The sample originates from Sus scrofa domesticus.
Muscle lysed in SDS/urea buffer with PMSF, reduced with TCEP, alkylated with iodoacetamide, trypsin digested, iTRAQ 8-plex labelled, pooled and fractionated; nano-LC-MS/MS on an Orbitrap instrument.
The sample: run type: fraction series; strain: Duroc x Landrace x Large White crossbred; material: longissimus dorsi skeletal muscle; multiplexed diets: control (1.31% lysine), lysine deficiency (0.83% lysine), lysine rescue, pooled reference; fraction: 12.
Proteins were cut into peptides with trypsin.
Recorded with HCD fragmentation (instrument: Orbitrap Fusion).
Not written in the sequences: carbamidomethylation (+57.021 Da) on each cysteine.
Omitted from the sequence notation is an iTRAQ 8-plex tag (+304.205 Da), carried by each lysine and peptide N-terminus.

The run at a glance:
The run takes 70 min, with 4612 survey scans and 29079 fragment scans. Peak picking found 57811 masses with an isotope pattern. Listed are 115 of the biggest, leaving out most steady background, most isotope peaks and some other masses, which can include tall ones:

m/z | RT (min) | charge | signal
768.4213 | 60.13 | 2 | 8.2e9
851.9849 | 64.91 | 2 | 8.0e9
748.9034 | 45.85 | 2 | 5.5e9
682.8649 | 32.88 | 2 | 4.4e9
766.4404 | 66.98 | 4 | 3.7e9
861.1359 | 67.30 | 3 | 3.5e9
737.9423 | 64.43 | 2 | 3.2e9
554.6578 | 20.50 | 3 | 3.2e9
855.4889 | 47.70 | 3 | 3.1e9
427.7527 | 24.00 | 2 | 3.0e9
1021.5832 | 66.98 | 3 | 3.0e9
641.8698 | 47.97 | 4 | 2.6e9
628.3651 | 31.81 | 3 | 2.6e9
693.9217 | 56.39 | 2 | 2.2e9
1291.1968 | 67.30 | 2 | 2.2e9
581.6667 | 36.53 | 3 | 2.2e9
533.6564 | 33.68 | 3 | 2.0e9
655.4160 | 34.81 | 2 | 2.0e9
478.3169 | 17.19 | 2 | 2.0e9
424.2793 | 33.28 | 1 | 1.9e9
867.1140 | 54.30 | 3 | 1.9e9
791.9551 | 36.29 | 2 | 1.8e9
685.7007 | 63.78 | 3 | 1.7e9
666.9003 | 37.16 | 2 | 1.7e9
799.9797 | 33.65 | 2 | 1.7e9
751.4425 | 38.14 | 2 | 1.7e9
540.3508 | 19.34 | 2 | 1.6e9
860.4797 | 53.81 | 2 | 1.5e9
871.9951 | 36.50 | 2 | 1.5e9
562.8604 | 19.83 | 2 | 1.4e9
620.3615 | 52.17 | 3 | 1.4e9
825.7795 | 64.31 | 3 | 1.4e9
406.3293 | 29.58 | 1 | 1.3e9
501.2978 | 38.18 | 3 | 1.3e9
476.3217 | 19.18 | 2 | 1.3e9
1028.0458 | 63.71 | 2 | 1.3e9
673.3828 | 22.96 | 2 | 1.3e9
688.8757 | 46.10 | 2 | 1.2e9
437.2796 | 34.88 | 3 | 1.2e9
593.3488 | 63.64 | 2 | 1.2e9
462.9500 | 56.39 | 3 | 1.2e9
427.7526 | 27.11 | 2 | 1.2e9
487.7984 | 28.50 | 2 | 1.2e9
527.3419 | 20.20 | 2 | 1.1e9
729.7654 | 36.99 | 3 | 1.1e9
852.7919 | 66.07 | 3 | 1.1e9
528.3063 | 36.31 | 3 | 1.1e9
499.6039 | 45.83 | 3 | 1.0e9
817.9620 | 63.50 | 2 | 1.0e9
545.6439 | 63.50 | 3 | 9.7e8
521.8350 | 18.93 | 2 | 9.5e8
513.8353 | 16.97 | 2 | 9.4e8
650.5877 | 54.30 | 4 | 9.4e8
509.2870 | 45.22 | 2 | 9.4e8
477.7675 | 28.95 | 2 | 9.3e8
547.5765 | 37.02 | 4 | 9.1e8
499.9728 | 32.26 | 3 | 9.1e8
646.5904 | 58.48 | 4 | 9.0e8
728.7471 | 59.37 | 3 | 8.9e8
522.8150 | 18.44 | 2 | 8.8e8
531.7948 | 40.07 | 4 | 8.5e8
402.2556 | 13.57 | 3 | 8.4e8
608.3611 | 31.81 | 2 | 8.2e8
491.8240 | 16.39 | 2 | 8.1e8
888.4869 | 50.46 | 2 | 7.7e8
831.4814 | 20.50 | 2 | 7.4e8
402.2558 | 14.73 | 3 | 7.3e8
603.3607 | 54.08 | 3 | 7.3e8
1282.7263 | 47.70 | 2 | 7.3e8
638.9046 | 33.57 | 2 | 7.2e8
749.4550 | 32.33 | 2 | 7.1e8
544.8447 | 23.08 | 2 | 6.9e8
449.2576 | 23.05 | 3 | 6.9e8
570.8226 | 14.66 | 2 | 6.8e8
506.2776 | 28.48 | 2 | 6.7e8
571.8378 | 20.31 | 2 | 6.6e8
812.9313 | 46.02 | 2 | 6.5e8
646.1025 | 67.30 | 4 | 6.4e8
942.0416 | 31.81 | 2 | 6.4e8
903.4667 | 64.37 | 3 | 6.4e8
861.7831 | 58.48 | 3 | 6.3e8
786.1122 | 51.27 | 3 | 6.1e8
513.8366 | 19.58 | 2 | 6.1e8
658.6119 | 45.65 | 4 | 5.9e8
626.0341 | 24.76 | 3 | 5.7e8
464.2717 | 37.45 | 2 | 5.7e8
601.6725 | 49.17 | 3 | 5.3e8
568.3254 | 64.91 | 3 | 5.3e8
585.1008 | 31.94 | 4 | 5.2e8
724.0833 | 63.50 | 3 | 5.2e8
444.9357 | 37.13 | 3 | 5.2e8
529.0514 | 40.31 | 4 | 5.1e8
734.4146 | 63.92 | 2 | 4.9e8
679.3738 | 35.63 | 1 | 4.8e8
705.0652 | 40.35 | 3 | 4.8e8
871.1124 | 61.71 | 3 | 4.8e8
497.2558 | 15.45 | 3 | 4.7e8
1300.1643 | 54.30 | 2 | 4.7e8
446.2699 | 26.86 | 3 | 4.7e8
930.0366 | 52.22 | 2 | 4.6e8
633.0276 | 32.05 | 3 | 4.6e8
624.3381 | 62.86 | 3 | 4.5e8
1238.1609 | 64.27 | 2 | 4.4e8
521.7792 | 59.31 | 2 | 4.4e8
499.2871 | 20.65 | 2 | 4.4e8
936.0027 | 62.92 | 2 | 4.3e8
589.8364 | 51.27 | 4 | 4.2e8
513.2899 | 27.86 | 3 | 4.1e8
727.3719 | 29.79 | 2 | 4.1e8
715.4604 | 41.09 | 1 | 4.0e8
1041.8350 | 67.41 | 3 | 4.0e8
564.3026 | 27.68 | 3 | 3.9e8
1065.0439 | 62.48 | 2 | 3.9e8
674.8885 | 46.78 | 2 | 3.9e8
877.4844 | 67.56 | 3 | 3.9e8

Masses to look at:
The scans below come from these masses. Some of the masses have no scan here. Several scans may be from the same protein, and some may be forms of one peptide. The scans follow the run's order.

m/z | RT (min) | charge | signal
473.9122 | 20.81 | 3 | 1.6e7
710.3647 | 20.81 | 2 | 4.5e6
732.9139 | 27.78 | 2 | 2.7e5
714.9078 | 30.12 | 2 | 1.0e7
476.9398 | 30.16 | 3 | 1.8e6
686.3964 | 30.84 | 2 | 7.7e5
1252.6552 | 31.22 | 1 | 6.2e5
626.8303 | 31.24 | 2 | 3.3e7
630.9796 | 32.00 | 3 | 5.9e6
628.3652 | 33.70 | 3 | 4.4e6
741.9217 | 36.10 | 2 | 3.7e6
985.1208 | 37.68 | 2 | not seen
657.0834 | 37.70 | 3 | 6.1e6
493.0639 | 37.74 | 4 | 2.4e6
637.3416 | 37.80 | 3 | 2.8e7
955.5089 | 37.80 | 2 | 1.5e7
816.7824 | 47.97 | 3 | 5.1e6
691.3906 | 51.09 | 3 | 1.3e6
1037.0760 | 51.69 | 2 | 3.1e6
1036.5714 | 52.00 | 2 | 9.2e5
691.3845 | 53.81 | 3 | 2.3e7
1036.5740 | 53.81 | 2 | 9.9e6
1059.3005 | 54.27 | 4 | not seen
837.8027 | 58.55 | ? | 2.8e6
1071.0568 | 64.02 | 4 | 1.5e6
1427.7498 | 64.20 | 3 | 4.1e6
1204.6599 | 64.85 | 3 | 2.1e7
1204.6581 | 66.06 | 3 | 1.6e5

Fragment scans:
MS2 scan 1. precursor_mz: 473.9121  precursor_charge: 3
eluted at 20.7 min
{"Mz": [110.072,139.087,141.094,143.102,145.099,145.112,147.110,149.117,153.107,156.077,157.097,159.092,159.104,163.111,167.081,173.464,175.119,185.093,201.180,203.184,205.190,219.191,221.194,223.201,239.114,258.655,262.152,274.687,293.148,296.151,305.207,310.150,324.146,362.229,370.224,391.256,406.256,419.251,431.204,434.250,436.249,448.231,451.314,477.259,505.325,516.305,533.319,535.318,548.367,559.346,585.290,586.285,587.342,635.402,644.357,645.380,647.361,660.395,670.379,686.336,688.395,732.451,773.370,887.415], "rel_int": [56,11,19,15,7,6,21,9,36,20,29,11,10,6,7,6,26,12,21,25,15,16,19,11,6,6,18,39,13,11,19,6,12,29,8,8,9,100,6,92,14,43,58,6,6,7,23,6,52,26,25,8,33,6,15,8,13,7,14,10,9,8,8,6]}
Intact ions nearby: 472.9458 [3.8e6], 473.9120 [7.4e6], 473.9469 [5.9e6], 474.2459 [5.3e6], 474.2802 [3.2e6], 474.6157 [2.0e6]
Proposed peptide: EVNSTHWSR (confidence 0.99)
Protein: Titin (A0A480SN35)
Annotation:
ion	m/z
b1	434.25
imm(H)	110.07
y3	448.23
y1	175.12
y4	585.29
b2	533.32
y2	262.15
b3	647.36
y4++	293.15
imm(W)	159.09
y5	686.34
a1	406.26
y6	773.37
a2	505.33
y7	887.42
y3-NH3	431.20

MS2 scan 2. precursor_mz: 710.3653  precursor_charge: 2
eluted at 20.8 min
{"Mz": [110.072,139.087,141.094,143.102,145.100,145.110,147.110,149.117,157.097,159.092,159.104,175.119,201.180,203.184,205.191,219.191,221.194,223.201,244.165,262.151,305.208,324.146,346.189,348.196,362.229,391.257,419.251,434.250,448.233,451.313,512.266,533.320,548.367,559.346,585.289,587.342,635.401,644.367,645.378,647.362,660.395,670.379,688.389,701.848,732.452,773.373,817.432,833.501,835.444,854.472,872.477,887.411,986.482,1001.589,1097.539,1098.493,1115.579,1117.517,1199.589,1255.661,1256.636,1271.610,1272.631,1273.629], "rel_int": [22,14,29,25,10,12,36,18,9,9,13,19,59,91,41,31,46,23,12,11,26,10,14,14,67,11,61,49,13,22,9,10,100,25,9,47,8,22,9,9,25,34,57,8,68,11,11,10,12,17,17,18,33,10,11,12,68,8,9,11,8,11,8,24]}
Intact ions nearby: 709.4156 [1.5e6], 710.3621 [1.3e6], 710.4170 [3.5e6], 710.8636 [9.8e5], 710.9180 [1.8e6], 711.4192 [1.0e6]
Same neutral mass as scan 1, in a different charge state and at about the same time. Recurring here: scan 1's b2, b3, y1, y2, y3, y4, y6 and y7.
Proposed peptide: EVNSTHWSR (confidence 0.99)
Protein: Titin (A0A480SN35)
Annotation:
ion	m/z
b1	434.25
y8	986.48
imm(H)	110.07
y1	175.12
y7	887.41
y3	448.23
b5	835.44
y6	773.37
y2	262.15
b5-H2O	817.43
b2	533.32
y4	585.29
imm(W)	159.09
b3	647.36
precursor-NH3++	701.85

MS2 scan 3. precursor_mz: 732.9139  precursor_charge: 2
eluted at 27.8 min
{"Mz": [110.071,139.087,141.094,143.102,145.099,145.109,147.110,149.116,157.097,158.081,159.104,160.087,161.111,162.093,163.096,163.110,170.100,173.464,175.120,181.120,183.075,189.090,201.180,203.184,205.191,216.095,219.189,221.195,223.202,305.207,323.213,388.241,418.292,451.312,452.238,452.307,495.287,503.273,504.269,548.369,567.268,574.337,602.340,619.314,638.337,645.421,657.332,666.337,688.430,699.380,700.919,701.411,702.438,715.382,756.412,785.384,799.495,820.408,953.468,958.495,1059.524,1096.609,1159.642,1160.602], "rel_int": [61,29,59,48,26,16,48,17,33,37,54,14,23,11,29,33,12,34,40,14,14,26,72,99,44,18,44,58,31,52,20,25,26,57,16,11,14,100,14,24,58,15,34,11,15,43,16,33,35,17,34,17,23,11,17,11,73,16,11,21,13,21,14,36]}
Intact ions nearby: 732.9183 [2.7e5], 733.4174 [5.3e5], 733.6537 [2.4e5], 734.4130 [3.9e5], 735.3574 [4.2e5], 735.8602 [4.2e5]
Proposed peptide: M(+15.99)DVPGPPK (confidence 0.99)
Protein: Titin (A0A480SN35)
Annotation:
ion	m/z
b2-CH4SO	503.27
y5	799.50
b2	567.27
y1	451.31
tag ion	305.21
y3	645.42
precursor-CH4SO++	700.92
b3-CH4SO	602.34
b3	666.34
y2	548.37
y4	702.44
b5-CH4SO	756.41
b1	452.24
b5	820.41
a3	638.34

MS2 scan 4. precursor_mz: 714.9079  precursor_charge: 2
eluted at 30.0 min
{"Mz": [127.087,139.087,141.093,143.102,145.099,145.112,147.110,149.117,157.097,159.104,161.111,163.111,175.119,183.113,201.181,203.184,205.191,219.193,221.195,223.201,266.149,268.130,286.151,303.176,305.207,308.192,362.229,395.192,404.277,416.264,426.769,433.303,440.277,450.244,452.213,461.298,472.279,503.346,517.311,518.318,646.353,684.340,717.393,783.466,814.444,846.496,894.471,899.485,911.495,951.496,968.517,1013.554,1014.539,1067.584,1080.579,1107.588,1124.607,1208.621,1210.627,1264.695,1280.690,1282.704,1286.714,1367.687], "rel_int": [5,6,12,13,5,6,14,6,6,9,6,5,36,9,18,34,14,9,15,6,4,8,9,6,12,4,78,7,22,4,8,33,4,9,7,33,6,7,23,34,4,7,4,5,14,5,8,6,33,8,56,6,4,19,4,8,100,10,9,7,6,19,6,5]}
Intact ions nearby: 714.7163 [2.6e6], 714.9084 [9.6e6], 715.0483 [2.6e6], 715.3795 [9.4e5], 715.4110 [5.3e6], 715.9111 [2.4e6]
Proposed peptide: GVGPPAETIQR (confidence 0.99)
Protein: Titin (A0A480SN35)
Annotation:
ion	m/z
b1	362.23
y9	968.52
y1	175.12
b3	518.32
b2	461.30
a2	433.30
y8	911.50
y4	517.31
y10	1067.58
y7	814.44
y2-NH3	286.15
y9-NH3	951.50
y8-NH3	894.47
int. PPAE	395.19
b8	1013.55
y2	303.18
int. VG	157.10
b6	783.47
y3	416.26
y6	717.39
y5	646.35
int. PPA	266.15

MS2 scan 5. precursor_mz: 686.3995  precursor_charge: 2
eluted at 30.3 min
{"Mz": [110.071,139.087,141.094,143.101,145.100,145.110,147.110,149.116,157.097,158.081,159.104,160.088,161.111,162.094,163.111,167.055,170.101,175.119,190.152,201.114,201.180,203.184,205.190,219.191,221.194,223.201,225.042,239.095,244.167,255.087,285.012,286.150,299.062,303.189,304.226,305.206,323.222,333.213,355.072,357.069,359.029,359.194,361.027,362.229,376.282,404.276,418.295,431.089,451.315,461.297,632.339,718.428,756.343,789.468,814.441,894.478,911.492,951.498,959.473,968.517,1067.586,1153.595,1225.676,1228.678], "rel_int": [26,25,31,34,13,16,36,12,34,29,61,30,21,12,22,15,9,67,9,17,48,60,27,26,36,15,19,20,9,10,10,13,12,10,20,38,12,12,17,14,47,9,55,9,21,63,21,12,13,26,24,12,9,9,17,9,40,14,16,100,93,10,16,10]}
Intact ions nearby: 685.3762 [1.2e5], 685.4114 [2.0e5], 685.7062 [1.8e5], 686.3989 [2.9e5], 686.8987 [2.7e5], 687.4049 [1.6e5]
Against scan 4, this peptide measures about 57.02 Da lighter. The peaks in common include scan 4's y1, y7, y8 and y9. Moved by the same mass: scan 4's b2 to 404.28 (b1 here), b3 to 461.30 (b2 here).
Proposed peptide: VGPPAETIQR (confidence 0.99)
Protein: Titin (A0A480SN35)
Annotation:
ion	m/z
y9	968.52
y1	175.12
b1	404.28
y8	911.49
b2	461.30
a1	376.28
y7	814.44
y9-NH3	951.50
y2-NH3	286.15
y6++	359.19
y8-NH3	894.48

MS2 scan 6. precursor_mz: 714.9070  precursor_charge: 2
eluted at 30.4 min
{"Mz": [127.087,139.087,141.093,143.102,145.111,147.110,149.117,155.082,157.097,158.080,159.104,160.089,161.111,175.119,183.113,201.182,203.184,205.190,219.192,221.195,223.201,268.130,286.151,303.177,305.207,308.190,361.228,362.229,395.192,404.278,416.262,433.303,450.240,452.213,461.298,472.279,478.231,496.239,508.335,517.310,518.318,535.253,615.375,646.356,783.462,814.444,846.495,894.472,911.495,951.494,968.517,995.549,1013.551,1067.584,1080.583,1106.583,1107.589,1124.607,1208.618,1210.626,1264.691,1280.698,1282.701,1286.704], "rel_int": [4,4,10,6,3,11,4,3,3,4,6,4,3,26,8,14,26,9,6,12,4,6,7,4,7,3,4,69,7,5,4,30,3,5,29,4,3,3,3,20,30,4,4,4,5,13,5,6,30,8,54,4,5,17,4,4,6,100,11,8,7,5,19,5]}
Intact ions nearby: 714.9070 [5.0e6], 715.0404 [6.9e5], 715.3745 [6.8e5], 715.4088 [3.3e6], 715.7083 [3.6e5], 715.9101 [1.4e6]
The same precursor as scan 4 and at about the same time. Shared peaks include that scan's y2, y3, y4, y5, y7, y8, y9 and y10.
Proposed peptide: GVGPPAETIQR (confidence 0.99)
Protein: Titin (A0A480SN35)
Annotation:
ion	m/z
b1	362.23
y9	968.52
b3	518.32
a2	433.30
y8	911.50
b2	461.30
y1	175.12
y4	517.31
y10	1067.58
y7	814.44
y9-NH3	951.49
y2-NH3	286.15
int. PPAE	395.19
y8-NH3	894.47
b8	1013.55
b6	783.46
y2	303.18
y3	416.26
b4	615.38
b8-H2O	995.55
int. GP-CO	127.09
y5	646.36
int. GP	155.08
int. PPAET	496.24
int. VG	157.10

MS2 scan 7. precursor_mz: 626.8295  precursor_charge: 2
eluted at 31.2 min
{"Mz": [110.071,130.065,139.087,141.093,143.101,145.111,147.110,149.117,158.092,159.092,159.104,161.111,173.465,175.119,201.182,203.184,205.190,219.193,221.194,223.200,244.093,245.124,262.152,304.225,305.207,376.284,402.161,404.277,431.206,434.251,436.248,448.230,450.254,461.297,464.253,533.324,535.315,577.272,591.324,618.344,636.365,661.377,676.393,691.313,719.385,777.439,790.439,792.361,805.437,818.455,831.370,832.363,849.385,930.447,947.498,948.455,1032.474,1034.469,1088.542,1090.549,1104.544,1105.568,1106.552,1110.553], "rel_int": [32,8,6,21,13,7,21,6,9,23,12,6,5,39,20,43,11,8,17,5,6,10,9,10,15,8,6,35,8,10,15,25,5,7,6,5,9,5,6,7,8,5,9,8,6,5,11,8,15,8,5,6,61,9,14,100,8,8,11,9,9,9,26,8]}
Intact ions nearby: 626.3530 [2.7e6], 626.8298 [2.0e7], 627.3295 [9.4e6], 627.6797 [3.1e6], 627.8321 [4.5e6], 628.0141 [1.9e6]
Proposed peptide: VGTNEWSR (confidence 0.99)
Protein: Titin (A0A480SN35)
Annotation:
ion	m/z
y7	849.39
y1	175.12
b1	404.28
y3	448.23
imm(W)	159.09
b5	805.44
y2-NH3	245.12
b4	676.39
y2	262.15
y1-NH3	158.09
y6	792.36
y3-NH3	431.21
a1	376.28
y5	691.31
b2	461.30
int. GTNE	402.16
y7-NH3	832.36
y4	577.27
y7-H2O	831.37
a5	777.44

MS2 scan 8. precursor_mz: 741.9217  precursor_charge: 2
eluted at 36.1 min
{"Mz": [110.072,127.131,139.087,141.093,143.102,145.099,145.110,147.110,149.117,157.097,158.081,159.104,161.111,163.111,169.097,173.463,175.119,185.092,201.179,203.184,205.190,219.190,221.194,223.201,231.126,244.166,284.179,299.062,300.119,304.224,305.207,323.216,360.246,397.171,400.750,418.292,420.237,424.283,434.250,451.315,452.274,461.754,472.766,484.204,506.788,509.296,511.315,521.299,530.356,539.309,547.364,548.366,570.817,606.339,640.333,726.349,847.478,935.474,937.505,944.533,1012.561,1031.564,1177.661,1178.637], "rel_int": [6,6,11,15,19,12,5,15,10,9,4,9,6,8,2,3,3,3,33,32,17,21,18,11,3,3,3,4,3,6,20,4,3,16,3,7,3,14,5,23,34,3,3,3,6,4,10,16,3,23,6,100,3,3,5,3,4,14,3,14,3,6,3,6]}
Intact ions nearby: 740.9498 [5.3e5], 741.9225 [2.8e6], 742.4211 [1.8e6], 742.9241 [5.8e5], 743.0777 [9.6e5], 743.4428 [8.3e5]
Proposed peptide: FSPPSDPK (confidence 0.98)
Protein: Titin (A0A480SN35)
Annotation:
ion	m/z
y2	548.37
b1	452.27
b2	539.31
y1	451.32
int. PPSD	397.17
b2-H2O	521.30
b6	935.47
y6	944.53
a1	424.28
a2	511.32
y7	1031.56
y5	847.48
y6++	472.77
int. PSD	300.12
y2-H2O	530.36

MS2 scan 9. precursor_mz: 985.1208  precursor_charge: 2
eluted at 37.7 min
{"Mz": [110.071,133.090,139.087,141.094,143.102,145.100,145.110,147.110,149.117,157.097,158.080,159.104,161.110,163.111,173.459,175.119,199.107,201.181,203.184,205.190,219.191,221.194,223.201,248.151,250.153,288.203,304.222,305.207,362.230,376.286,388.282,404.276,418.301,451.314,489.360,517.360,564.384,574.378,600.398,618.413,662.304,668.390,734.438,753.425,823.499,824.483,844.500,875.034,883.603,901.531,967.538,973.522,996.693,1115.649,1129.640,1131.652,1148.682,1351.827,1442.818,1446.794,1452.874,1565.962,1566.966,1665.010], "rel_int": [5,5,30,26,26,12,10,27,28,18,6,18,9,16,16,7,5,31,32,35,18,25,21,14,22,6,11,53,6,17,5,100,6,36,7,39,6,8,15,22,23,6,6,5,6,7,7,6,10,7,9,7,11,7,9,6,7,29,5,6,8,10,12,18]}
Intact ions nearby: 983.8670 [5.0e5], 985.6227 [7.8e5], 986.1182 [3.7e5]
Proposed peptide: VITPEEIKK (confidence 0.99)
Protein: Titin (A0A480SN35)
Annotation:
ion	m/z
b1	404.28
tag ion	305.21
b2	517.36
y1	451.31
y6	1351.83
b3	618.41
a1	376.29
b3-H2O	600.40
y8 isotope	1566.97
y3	996.69
y8	1565.96
y2	883.60
y7	1452.87
b5	844.50

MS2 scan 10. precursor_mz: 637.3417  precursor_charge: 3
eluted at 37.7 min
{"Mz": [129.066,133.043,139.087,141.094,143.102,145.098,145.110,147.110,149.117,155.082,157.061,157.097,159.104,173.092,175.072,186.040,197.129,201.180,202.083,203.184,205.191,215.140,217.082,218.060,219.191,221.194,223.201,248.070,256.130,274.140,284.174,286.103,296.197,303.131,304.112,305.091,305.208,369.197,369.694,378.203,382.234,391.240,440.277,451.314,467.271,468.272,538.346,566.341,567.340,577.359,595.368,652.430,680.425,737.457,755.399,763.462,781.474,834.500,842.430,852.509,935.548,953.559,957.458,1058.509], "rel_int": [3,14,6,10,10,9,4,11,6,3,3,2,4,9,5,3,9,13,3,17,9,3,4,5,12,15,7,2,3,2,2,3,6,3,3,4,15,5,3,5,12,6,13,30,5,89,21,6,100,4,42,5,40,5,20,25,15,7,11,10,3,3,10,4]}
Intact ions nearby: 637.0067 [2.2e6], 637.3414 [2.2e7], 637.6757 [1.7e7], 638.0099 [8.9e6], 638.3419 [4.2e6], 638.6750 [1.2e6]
Proposed peptide: YVITATN(+0.98)SCGSK (confidence 0.99)
Protein: Titin (A0A480SN35)
Annotation:
ion	m/z
b2	567.34
b1	468.27
y3	595.37
b3	680.43
y1	451.31
b4-H2O	763.46
y2	538.35
y4	755.40
b4	781.47
imm(C(cam))	133.04
a1	440.28
y5	842.43
y6	957.46
b5	852.51
int. TA	173.09
int. IT-H2O	197.13
b5-H2O	834.50
a3	652.43
y4++	378.20
y4-H2O++	369.20
int. CG	218.06
y7	1058.51
y3-H2O	577.36
int. SCG	305.09
int. TN(+0.98)	217.08
int. TN(+0.98)S	304.11
b6-H2O	935.55
y4-NH3++	369.69
int. TN(+0.98)S-H2O	286.10
b6	953.56
int. TA-H2O	155.08
int. TAT-H2O	256.13
int. IT	215.14
int. TAT	274.14
int. SC	248.07

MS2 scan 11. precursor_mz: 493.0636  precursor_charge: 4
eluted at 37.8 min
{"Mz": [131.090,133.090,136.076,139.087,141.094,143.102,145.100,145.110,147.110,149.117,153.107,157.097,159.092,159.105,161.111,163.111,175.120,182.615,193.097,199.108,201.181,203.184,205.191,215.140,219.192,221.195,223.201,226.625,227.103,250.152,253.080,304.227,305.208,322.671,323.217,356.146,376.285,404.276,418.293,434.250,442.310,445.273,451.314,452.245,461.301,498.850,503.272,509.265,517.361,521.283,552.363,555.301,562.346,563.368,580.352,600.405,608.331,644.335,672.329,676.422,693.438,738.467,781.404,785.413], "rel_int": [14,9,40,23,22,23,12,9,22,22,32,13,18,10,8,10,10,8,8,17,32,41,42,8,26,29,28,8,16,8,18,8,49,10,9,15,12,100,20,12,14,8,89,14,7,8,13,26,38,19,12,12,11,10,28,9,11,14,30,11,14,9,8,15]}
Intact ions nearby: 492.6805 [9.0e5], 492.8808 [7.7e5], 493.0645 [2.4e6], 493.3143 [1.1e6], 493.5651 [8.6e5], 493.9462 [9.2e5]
Same neutral mass as scan 9, in a different charge state and at about the same time. The peaks in common include scan 9's b1, b2 and y1.
Proposed peptide: VITPEEIKK (confidence 0.99)
Protein: Titin (A0A480SN35)
Annotation:
ion	m/z
b1	404.28
y1	451.31
tag ion	305.21
b2	517.36
y2++	442.31
a1	376.29
y6++	676.42
y4++	563.37
b3-H2O	600.41
y3++	498.85

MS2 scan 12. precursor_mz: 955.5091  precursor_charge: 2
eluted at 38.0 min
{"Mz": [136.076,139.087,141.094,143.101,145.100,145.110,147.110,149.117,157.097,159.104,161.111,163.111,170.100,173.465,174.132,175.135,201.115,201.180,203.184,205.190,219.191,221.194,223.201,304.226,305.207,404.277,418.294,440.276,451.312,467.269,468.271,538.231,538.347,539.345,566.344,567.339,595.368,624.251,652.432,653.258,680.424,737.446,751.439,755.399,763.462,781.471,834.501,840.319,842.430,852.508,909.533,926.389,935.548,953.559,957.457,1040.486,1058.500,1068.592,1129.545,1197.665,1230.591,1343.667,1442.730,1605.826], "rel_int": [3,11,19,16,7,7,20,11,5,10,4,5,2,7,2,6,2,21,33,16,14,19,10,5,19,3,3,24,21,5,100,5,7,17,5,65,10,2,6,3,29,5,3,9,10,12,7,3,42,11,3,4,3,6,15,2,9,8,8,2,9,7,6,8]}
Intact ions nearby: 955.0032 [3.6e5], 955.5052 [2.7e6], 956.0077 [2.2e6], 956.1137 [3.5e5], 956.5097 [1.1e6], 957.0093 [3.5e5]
Same neutral mass as scan 10, in a different charge state and at about the same time. Shared peaks include scan 10's b6, y1, y2, y3, y4, y5, y6 and y7.
Proposed peptide: YVITATN(+0.98)SCGSK (confidence 0.99)
Protein: Titin (A0A480SN35)
Annotation:
ion	m/z
b1	468.27
b2	567.34
y5	842.43
b3	680.42
a1	440.28
y1	451.31
a2	539.35
y6	957.46
b4	781.47
b5	852.51
y3	595.37
b4-H2O	763.46
y4	755.40
y9	1230.59
y7	1058.50
b7	1068.59
y8	1129.55
y2	538.35
b5-H2O	834.50
y10	1343.67
y11	1442.73
a3	652.43
b6	953.56
b6-H2O	935.55
imm(Y)	136.08
y7-H2O	1040.49

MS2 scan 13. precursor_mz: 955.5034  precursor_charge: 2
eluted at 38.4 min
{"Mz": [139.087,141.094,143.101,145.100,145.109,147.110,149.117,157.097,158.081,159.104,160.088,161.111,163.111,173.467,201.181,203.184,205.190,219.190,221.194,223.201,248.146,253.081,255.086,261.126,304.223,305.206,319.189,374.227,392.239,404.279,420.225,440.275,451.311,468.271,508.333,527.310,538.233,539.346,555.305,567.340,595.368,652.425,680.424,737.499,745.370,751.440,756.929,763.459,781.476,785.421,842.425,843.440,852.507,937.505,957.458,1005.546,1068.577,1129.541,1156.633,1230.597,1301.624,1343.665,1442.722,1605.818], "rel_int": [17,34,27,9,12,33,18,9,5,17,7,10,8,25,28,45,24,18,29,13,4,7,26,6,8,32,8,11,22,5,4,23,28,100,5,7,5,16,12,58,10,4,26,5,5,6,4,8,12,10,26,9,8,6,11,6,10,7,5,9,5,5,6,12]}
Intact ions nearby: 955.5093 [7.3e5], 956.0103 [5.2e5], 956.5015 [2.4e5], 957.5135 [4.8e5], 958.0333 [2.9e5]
Same neutral mass as scan 10, at another charge. Shared peaks include scan 10's b2, b3, b4, b5, y1, y3, y5 and y6.
Proposed peptide: YVITATN(+0.98)SCGSK (confidence 0.99)
Protein: Titin (A0A480SN35)
Annotation:
ion	m/z
b1	468.27
b2	567.34
y1	451.31
b3	680.42
y5	842.43
a1	440.28
a2	539.35
b4	781.48
y6	957.46
b7	1068.58
y3	595.37
y9	1230.60
b4-H2O	763.46
b5	852.51
y8	1129.54
y11	1442.72
y10	1343.67
a3	652.43

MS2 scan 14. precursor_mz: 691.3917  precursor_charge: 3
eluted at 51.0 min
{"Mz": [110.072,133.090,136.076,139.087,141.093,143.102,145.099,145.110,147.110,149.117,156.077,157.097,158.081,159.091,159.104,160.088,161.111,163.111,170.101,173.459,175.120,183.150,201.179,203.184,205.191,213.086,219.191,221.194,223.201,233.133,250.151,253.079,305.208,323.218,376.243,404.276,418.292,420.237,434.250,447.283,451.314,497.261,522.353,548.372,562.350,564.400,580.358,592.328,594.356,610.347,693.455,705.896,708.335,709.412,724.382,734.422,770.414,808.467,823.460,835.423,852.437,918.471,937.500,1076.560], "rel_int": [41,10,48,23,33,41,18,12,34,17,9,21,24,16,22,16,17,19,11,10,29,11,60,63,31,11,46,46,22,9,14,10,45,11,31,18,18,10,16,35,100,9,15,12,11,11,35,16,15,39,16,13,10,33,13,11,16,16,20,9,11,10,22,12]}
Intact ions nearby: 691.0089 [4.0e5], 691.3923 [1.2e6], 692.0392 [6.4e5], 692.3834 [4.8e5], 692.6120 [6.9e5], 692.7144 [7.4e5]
Proposed peptide: unknown

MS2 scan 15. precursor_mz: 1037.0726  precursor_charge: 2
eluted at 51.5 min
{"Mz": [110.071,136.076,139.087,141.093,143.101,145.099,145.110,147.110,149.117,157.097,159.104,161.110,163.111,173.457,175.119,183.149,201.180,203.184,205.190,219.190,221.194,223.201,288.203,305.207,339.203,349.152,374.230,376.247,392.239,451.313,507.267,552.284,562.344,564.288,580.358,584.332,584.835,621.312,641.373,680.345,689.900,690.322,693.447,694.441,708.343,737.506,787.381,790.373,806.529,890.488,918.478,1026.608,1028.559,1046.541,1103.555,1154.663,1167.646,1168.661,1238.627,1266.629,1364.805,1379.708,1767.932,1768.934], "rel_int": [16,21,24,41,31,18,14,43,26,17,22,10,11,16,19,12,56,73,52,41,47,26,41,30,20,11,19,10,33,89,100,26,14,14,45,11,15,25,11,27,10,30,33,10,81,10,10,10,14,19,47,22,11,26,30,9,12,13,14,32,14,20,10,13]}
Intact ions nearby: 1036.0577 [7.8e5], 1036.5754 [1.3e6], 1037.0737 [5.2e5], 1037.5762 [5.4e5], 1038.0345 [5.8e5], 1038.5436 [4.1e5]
Proposed peptide: SN(+0.98)GGSPIQGYIIEK selected as M+1 (confidence 0.90)
Protein: Titin (A0A480SN35)
Annotation:
ion	m/z
b2	507.27
y1	451.31
b5	708.34
b7	918.48
y2	580.36
y3	693.45
b1	392.24
b10	1266.63
b5-H2O	690.32
b9	1103.56
a5	680.35
b8	1046.54
b4	621.31
y6	1026.61
imm(Y)	136.08
b11	1379.71
int. PIQ	339.20
a7	890.49
y2-H2O	562.34
b3	564.29
a10	1238.63
y4	806.53
y9	1364.81
b6-H2O	787.38
y7	1154.66

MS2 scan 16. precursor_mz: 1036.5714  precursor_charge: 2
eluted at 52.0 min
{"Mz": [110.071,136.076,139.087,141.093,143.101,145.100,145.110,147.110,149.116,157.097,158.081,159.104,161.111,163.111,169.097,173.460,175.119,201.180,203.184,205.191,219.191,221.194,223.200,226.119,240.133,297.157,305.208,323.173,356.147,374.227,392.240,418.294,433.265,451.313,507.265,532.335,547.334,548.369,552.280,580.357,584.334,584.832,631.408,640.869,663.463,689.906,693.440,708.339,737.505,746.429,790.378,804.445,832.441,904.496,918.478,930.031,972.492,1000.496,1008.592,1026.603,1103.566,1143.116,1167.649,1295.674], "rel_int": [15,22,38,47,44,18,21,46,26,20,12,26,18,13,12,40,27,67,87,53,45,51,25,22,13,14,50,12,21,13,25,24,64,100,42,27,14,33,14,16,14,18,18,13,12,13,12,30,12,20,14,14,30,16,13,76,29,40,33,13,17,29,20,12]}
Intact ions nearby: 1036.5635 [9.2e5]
Proposed peptide: SN(+0.98)GGSPIQGYIIEK (confidence 0.99)
Protein: Titin (A0A480SN35)
Annotation:
ion	m/z
y1	451.31
tag ion	305.21
b2	507.27
y6-H2O	1008.59
y13-NH3++	832.44
b5	708.34
b1	392.24
imm(Y)	136.08
b9	1103.57
y2	580.36
b7	918.48
y6	1026.60
y3	693.44

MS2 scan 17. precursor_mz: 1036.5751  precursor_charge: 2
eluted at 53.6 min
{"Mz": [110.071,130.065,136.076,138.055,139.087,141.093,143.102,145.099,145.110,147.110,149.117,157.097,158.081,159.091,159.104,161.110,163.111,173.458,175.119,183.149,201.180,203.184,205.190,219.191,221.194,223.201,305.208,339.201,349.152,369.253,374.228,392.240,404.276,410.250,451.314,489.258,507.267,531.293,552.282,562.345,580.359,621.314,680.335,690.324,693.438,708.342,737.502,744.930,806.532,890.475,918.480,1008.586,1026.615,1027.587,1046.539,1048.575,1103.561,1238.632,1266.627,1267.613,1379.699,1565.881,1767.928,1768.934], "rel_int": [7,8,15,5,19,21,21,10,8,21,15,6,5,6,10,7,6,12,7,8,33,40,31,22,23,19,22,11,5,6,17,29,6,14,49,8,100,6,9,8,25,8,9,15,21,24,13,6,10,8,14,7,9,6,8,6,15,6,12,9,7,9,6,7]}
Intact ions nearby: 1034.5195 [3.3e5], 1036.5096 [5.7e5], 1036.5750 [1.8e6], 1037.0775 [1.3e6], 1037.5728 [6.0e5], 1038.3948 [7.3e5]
Same precursor as scan 16, but 2 min later. Shared peaks include scan 16's b2, b5, b7, b9, y1, y2, y3 and y6.
Proposed peptide: SN(+0.98)GGSPIQGYIIEK (confidence 0.99)
Protein: Titin (A0A480SN35)
Annotation:
ion	m/z
b2	507.27
y1	451.31
b1	392.24
y2	580.36
b5	708.34
y3	693.44
b9	1103.56
b5-H2O	690.32
imm(Y)	136.08
b7	918.48
b10	1266.63
int. PIQ	339.20
y4	806.53
y12	1565.88
y6	1026.62
b8	1046.54
y2-H2O	562.35
b2-H2O	489.26
b4	621.31
b11	1379.70
y6-H2O	1008.59
precursor-H2O++	1027.59
a10	1238.63
int. QGY	349.15

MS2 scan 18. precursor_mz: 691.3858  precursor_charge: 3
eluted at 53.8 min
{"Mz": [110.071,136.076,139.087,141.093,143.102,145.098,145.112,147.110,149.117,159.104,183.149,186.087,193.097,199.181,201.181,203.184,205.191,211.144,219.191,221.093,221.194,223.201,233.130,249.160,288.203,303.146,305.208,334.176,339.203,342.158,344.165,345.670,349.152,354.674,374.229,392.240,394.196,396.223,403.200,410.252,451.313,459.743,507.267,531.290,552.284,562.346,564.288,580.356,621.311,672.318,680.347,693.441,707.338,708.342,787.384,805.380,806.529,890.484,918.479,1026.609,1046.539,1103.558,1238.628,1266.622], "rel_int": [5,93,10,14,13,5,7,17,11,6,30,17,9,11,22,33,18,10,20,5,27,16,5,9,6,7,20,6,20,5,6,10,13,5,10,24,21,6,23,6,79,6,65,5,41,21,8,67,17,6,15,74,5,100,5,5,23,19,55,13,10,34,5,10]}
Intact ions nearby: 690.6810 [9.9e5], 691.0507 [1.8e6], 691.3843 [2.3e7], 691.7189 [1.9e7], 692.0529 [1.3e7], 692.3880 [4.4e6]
The same neutral mass as scan 17, at another charge and at about the same time. Recurring here: scan 17's b8, b9, b10, y1, y2, y3, y4 and y6.
Proposed peptide: SN(+0.98)GGSPIQGYIIEK (confidence 0.99)
Protein: Titin (A0A480SN35)
Annotation:
ion	m/z
b5	708.34
imm(Y)	136.08
y1	451.31
y3	693.44
y2	580.36
b2	507.27
b7	918.48
b9	1103.56
int. PI-CO	183.15
b1	392.24
y4	806.53
y2-H2O	562.35
int. PIQ	339.20
a7	890.48
int. QG	186.09
b4	621.31
a5	680.35
y6	1026.61
int. QGY	349.15
b10	1266.62
b8	1046.54
int. PI	211.14
int. GY-CO	193.10
b3	564.29
int. PIQG	396.22
int. GYI	334.18
int. GY	221.09
b6-H2O	787.38
a10	1238.63

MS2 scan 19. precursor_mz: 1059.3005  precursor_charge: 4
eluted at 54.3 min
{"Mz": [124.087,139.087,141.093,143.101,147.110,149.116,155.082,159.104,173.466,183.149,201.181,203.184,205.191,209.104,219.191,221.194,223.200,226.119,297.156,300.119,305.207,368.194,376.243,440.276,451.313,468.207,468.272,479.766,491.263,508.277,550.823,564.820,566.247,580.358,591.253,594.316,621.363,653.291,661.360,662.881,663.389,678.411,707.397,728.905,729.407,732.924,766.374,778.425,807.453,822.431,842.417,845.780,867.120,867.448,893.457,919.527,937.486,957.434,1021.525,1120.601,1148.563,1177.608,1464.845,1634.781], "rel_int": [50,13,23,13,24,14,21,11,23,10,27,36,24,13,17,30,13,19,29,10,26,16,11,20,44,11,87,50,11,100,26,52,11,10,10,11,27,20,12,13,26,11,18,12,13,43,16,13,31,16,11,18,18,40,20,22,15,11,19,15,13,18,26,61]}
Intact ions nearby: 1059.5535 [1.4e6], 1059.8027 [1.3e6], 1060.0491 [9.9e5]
Proposed peptide: AM(+15.99)AIN(+0.98)AAGVGPPSEPSDPAVAGDPIYPPGPPSRPEVK (confidence 0.90)
Protein: Titin (A0A480SN35)
Annotation:
ion	m/z
y1	451.31
y11++	732.92
y11	1464.85
y14++	919.53
b6	893.46
b8	1021.53
b10	1177.61
b4	707.40
b5	822.43
b9	1120.60
b3	594.32
b1	376.24

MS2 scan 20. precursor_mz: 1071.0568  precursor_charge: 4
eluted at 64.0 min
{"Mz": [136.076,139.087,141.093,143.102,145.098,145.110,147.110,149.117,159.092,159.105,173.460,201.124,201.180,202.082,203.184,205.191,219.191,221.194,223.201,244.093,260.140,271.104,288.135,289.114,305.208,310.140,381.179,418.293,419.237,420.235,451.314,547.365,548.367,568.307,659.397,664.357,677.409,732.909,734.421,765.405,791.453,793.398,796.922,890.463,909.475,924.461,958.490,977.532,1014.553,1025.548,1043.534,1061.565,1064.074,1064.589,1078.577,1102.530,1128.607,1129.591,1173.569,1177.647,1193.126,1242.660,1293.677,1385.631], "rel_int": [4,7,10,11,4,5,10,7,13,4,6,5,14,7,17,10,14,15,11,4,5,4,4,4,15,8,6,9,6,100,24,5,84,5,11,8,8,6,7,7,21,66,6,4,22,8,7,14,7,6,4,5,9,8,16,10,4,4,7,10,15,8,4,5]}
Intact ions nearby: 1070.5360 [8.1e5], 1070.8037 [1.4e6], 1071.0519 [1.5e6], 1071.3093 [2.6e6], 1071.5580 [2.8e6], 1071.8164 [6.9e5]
Proposed peptide: DPFEPPDAPDKPIVEEVTSNSMVVTWNEPK selected as M+1 (confidence 0.85); else DPFEPPDAPDKPIVEEVTSN(+0.98)SMVVTWNEPK (confidence 0.10)
Either deamidation, or the instrument picked a heavier isotope.
Protein: Titin (A0A480SN35)
Annotation (first sequence):
ion	m/z
b1	420.24
y2	548.37
b4	793.40
y1	451.31
b11++	909.48
y4	791.45
y6	1078.58
b16++	1193.13
y5	977.53
imm(W)	159.09
y3-H2O	659.40
y7	1177.65
b7	1102.53
b14++	1064.07
b3	664.36
b17++	1242.66
int. PPD	310.14
y3	677.41
a4	765.41
b8	1173.57
b13++	1014.55
int. SN	202.08
y6-NH3	1061.57
int. TW-CO	260.14
int. VT	201.12
b10	1385.63
int. NE	244.09
b15++	1128.61
int. SNS	289.11
b5	890.46
int. SNS-H2O	271.10
int. TW	288.14

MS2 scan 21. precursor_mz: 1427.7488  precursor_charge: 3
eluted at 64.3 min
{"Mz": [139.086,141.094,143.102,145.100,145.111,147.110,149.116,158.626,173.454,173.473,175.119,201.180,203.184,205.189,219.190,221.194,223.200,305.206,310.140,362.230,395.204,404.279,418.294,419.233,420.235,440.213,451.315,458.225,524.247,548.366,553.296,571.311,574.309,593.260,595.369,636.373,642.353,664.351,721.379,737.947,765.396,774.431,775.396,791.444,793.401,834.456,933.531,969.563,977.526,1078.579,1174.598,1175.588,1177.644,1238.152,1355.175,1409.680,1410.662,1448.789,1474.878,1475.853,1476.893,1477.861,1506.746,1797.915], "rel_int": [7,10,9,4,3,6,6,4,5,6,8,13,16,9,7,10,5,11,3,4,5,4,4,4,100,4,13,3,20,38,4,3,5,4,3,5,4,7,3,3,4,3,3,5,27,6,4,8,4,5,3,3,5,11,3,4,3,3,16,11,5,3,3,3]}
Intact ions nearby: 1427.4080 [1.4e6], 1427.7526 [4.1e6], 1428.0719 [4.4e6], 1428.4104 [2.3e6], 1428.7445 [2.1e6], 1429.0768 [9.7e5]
Proposed peptide: DPFEPPDAPDKPIVEEVTSNSMVVTWNEPK selected as M+1 (confidence 0.75); else DPFEPPDAPDKPIVEEVTSN(+0.98)SMVVTWNEPK (confidence 0.15)
Either deamidation, or the instrument picked a heavier isotope.
Protein: Titin (A0A480SN35)
Annotation (first sequence):
ion	m/z
b1	420.24
y2	548.37
b4	793.40
y1	451.32
b3	664.35
y4	791.44
y7	1177.64
y6	1078.58
y5	977.53
y4-NH3	774.43
b4-H2O	775.40
y18-H2O++	1174.60

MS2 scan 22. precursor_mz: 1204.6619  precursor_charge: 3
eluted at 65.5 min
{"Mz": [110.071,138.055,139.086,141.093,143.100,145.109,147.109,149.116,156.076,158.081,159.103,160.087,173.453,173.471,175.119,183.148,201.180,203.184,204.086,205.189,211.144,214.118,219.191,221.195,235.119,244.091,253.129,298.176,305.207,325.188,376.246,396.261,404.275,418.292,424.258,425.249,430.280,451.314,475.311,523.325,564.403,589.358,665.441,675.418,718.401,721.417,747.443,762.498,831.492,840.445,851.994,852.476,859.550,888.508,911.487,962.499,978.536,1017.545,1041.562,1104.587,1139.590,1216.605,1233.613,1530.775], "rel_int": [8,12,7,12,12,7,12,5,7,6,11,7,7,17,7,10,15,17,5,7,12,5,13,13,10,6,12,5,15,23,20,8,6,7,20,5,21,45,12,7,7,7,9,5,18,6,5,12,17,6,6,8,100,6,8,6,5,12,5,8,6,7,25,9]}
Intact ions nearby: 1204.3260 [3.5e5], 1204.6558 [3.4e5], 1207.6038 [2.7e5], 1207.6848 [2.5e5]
Proposed peptide: AVNEIGESEPSLPLNVVIQDDEVPPTIK selected as M+1 (confidence 0.90); else AVNEIGESEPSLPLN(+0.98)VVIQDDEVPPTIK (confidence 0.10)
Either deamidation, or the instrument picked a heavier isotope.
Protein: Titin (A0A480SN35)
Annotation (first sequence):
ion	m/z
y5	859.55
y1	451.31
b9	1233.61
int. PLN	325.19
y5++	430.28
b1	376.25
b4	718.40
b5	831.49
b2	475.31
y4	762.50
int. LP	211.14
b7	1017.55
int. LP-CO	183.15
b12	1530.78
y3	665.44
b8	1104.59
y2	564.40
b3	589.36
b9-NH3	1216.61
int. NE	244.09
b6	888.51
int. VN	214.12
int. PSL	298.18

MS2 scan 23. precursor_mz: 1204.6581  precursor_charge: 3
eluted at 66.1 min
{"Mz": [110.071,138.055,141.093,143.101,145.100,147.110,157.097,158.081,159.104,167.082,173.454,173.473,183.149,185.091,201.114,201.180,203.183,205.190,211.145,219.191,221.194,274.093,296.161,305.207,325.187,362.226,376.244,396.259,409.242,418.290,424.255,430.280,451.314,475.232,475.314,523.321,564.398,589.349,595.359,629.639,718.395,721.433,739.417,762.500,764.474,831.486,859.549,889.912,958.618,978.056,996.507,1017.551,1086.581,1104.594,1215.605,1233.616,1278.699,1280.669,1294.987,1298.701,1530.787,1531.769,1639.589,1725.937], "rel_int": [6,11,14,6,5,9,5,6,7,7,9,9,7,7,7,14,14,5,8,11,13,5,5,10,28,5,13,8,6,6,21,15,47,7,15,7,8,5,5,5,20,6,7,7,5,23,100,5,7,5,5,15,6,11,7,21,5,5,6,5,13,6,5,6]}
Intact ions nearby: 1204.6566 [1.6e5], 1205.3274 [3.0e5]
Proposed peptide: AVNEIGESEPSLPLNVVIQDDEVPPTIK selected as M+1 (confidence 0.85); else AVNEIGESEPSLPLN(+0.98)VVIQDDEVPPTIK (confidence 0.05)
Either deamidation, or the instrument picked a heavier isotope.
Protein: Titin (A0A480SN35)
Annotation (first sequence):
ion	m/z
y5	859.55
y1	451.31
int. PLN	325.19
b5	831.49
int. PLNV	424.26
b9	1233.62
b4	718.40
y5++	430.28
b7	1017.55
b2	475.31
b1	376.24
b12	1530.79
b8	1104.59
y2	564.40
y4	762.50
b9-H2O	1215.61
int. PS-H2O	167.08
int. PLNVV	523.32
int. PS	185.09
y6	958.62
b8-H2O	1086.58
int. PPTI	409.24
int. PS-CO	157.10
b3	589.35

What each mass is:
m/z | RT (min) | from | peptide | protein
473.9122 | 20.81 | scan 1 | EVNSTHWSR | Titin (A0A480SN35)
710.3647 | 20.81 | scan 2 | EVNSTHWSR | Titin (A0A480SN35)
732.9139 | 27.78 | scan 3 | M(+15.99)DVPGPPK | Titin (A0A480SN35)
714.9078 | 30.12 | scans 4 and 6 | GVGPPAETIQR | Titin (A0A480SN35)
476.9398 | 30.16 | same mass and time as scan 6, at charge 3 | GVGPPAETIQR | Titin (A0A480SN35)
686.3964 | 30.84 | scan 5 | VGPPAETIQR | Titin (A0A480SN35)
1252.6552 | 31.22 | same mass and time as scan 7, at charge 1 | VGTNEWSR | Titin (A0A480SN35)
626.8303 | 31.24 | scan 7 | VGTNEWSR | Titin (A0A480SN35)
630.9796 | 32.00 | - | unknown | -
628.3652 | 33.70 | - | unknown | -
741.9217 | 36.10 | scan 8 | FSPPSDPK | Titin (A0A480SN35)
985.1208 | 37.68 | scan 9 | VITPEEIKK | Titin (A0A480SN35)
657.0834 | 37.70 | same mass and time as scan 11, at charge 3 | VITPEEIKK | Titin (A0A480SN35)
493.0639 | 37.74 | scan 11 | VITPEEIKK | Titin (A0A480SN35)
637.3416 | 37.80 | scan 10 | YVITATN(+0.98)SCGSK | Titin (A0A480SN35)
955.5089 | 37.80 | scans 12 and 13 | YVITATN(+0.98)SCGSK | Titin (A0A480SN35)
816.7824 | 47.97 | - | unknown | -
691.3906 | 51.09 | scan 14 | unknown | -
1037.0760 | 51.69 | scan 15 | SN(+0.98)GGSPIQGYIIEK selected as M+1 | Titin (A0A480SN35)
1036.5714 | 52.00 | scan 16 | SN(+0.98)GGSPIQGYIIEK | Titin (A0A480SN35)
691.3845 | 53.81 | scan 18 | SN(+0.98)GGSPIQGYIIEK | Titin (A0A480SN35)
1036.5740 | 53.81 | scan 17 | SN(+0.98)GGSPIQGYIIEK | Titin (A0A480SN35)
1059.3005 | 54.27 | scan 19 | AM(+15.99)AIN(+0.98)AAGVGPPSEPSDPAVAGDPIYPPGPPSRPEVK | Titin (A0A480SN35)
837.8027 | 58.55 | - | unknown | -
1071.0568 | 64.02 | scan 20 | DPFEPPDAPDKPIVEEVTSNSMVVTWNEPK selected as M+1 | Titin (A0A480SN35)
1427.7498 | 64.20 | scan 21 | DPFEPPDAPDKPIVEEVTSNSMVVTWNEPK selected as M+1 (uncertain) | Titin (A0A480SN35)
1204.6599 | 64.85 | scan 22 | AVNEIGESEPSLPLNVVIQDDEVPPTIK selected as M+1 | Titin (A0A480SN35)
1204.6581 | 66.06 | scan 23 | AVNEIGESEPSLPLNVVIQDDEVPPTIK selected as M+1 | Titin (A0A480SN35)

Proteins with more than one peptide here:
- Scans 1, 2, 3, 4, 5, 6, 7, 8, 9, 10, 11, 12, 13, 15, 16, 17, 18, 19, 20, 21, 22 and 23: 12 peptides of Titin (A0A480SN35). These scans cover residues 9494-9502, 9673-9702, 9717-9725, 9762-9769, 9818-9825, 9949-9960, 10095-10108, 10146-10173, 10453-10489, 10684-10691 and 10767-10777 of its 28113 residues.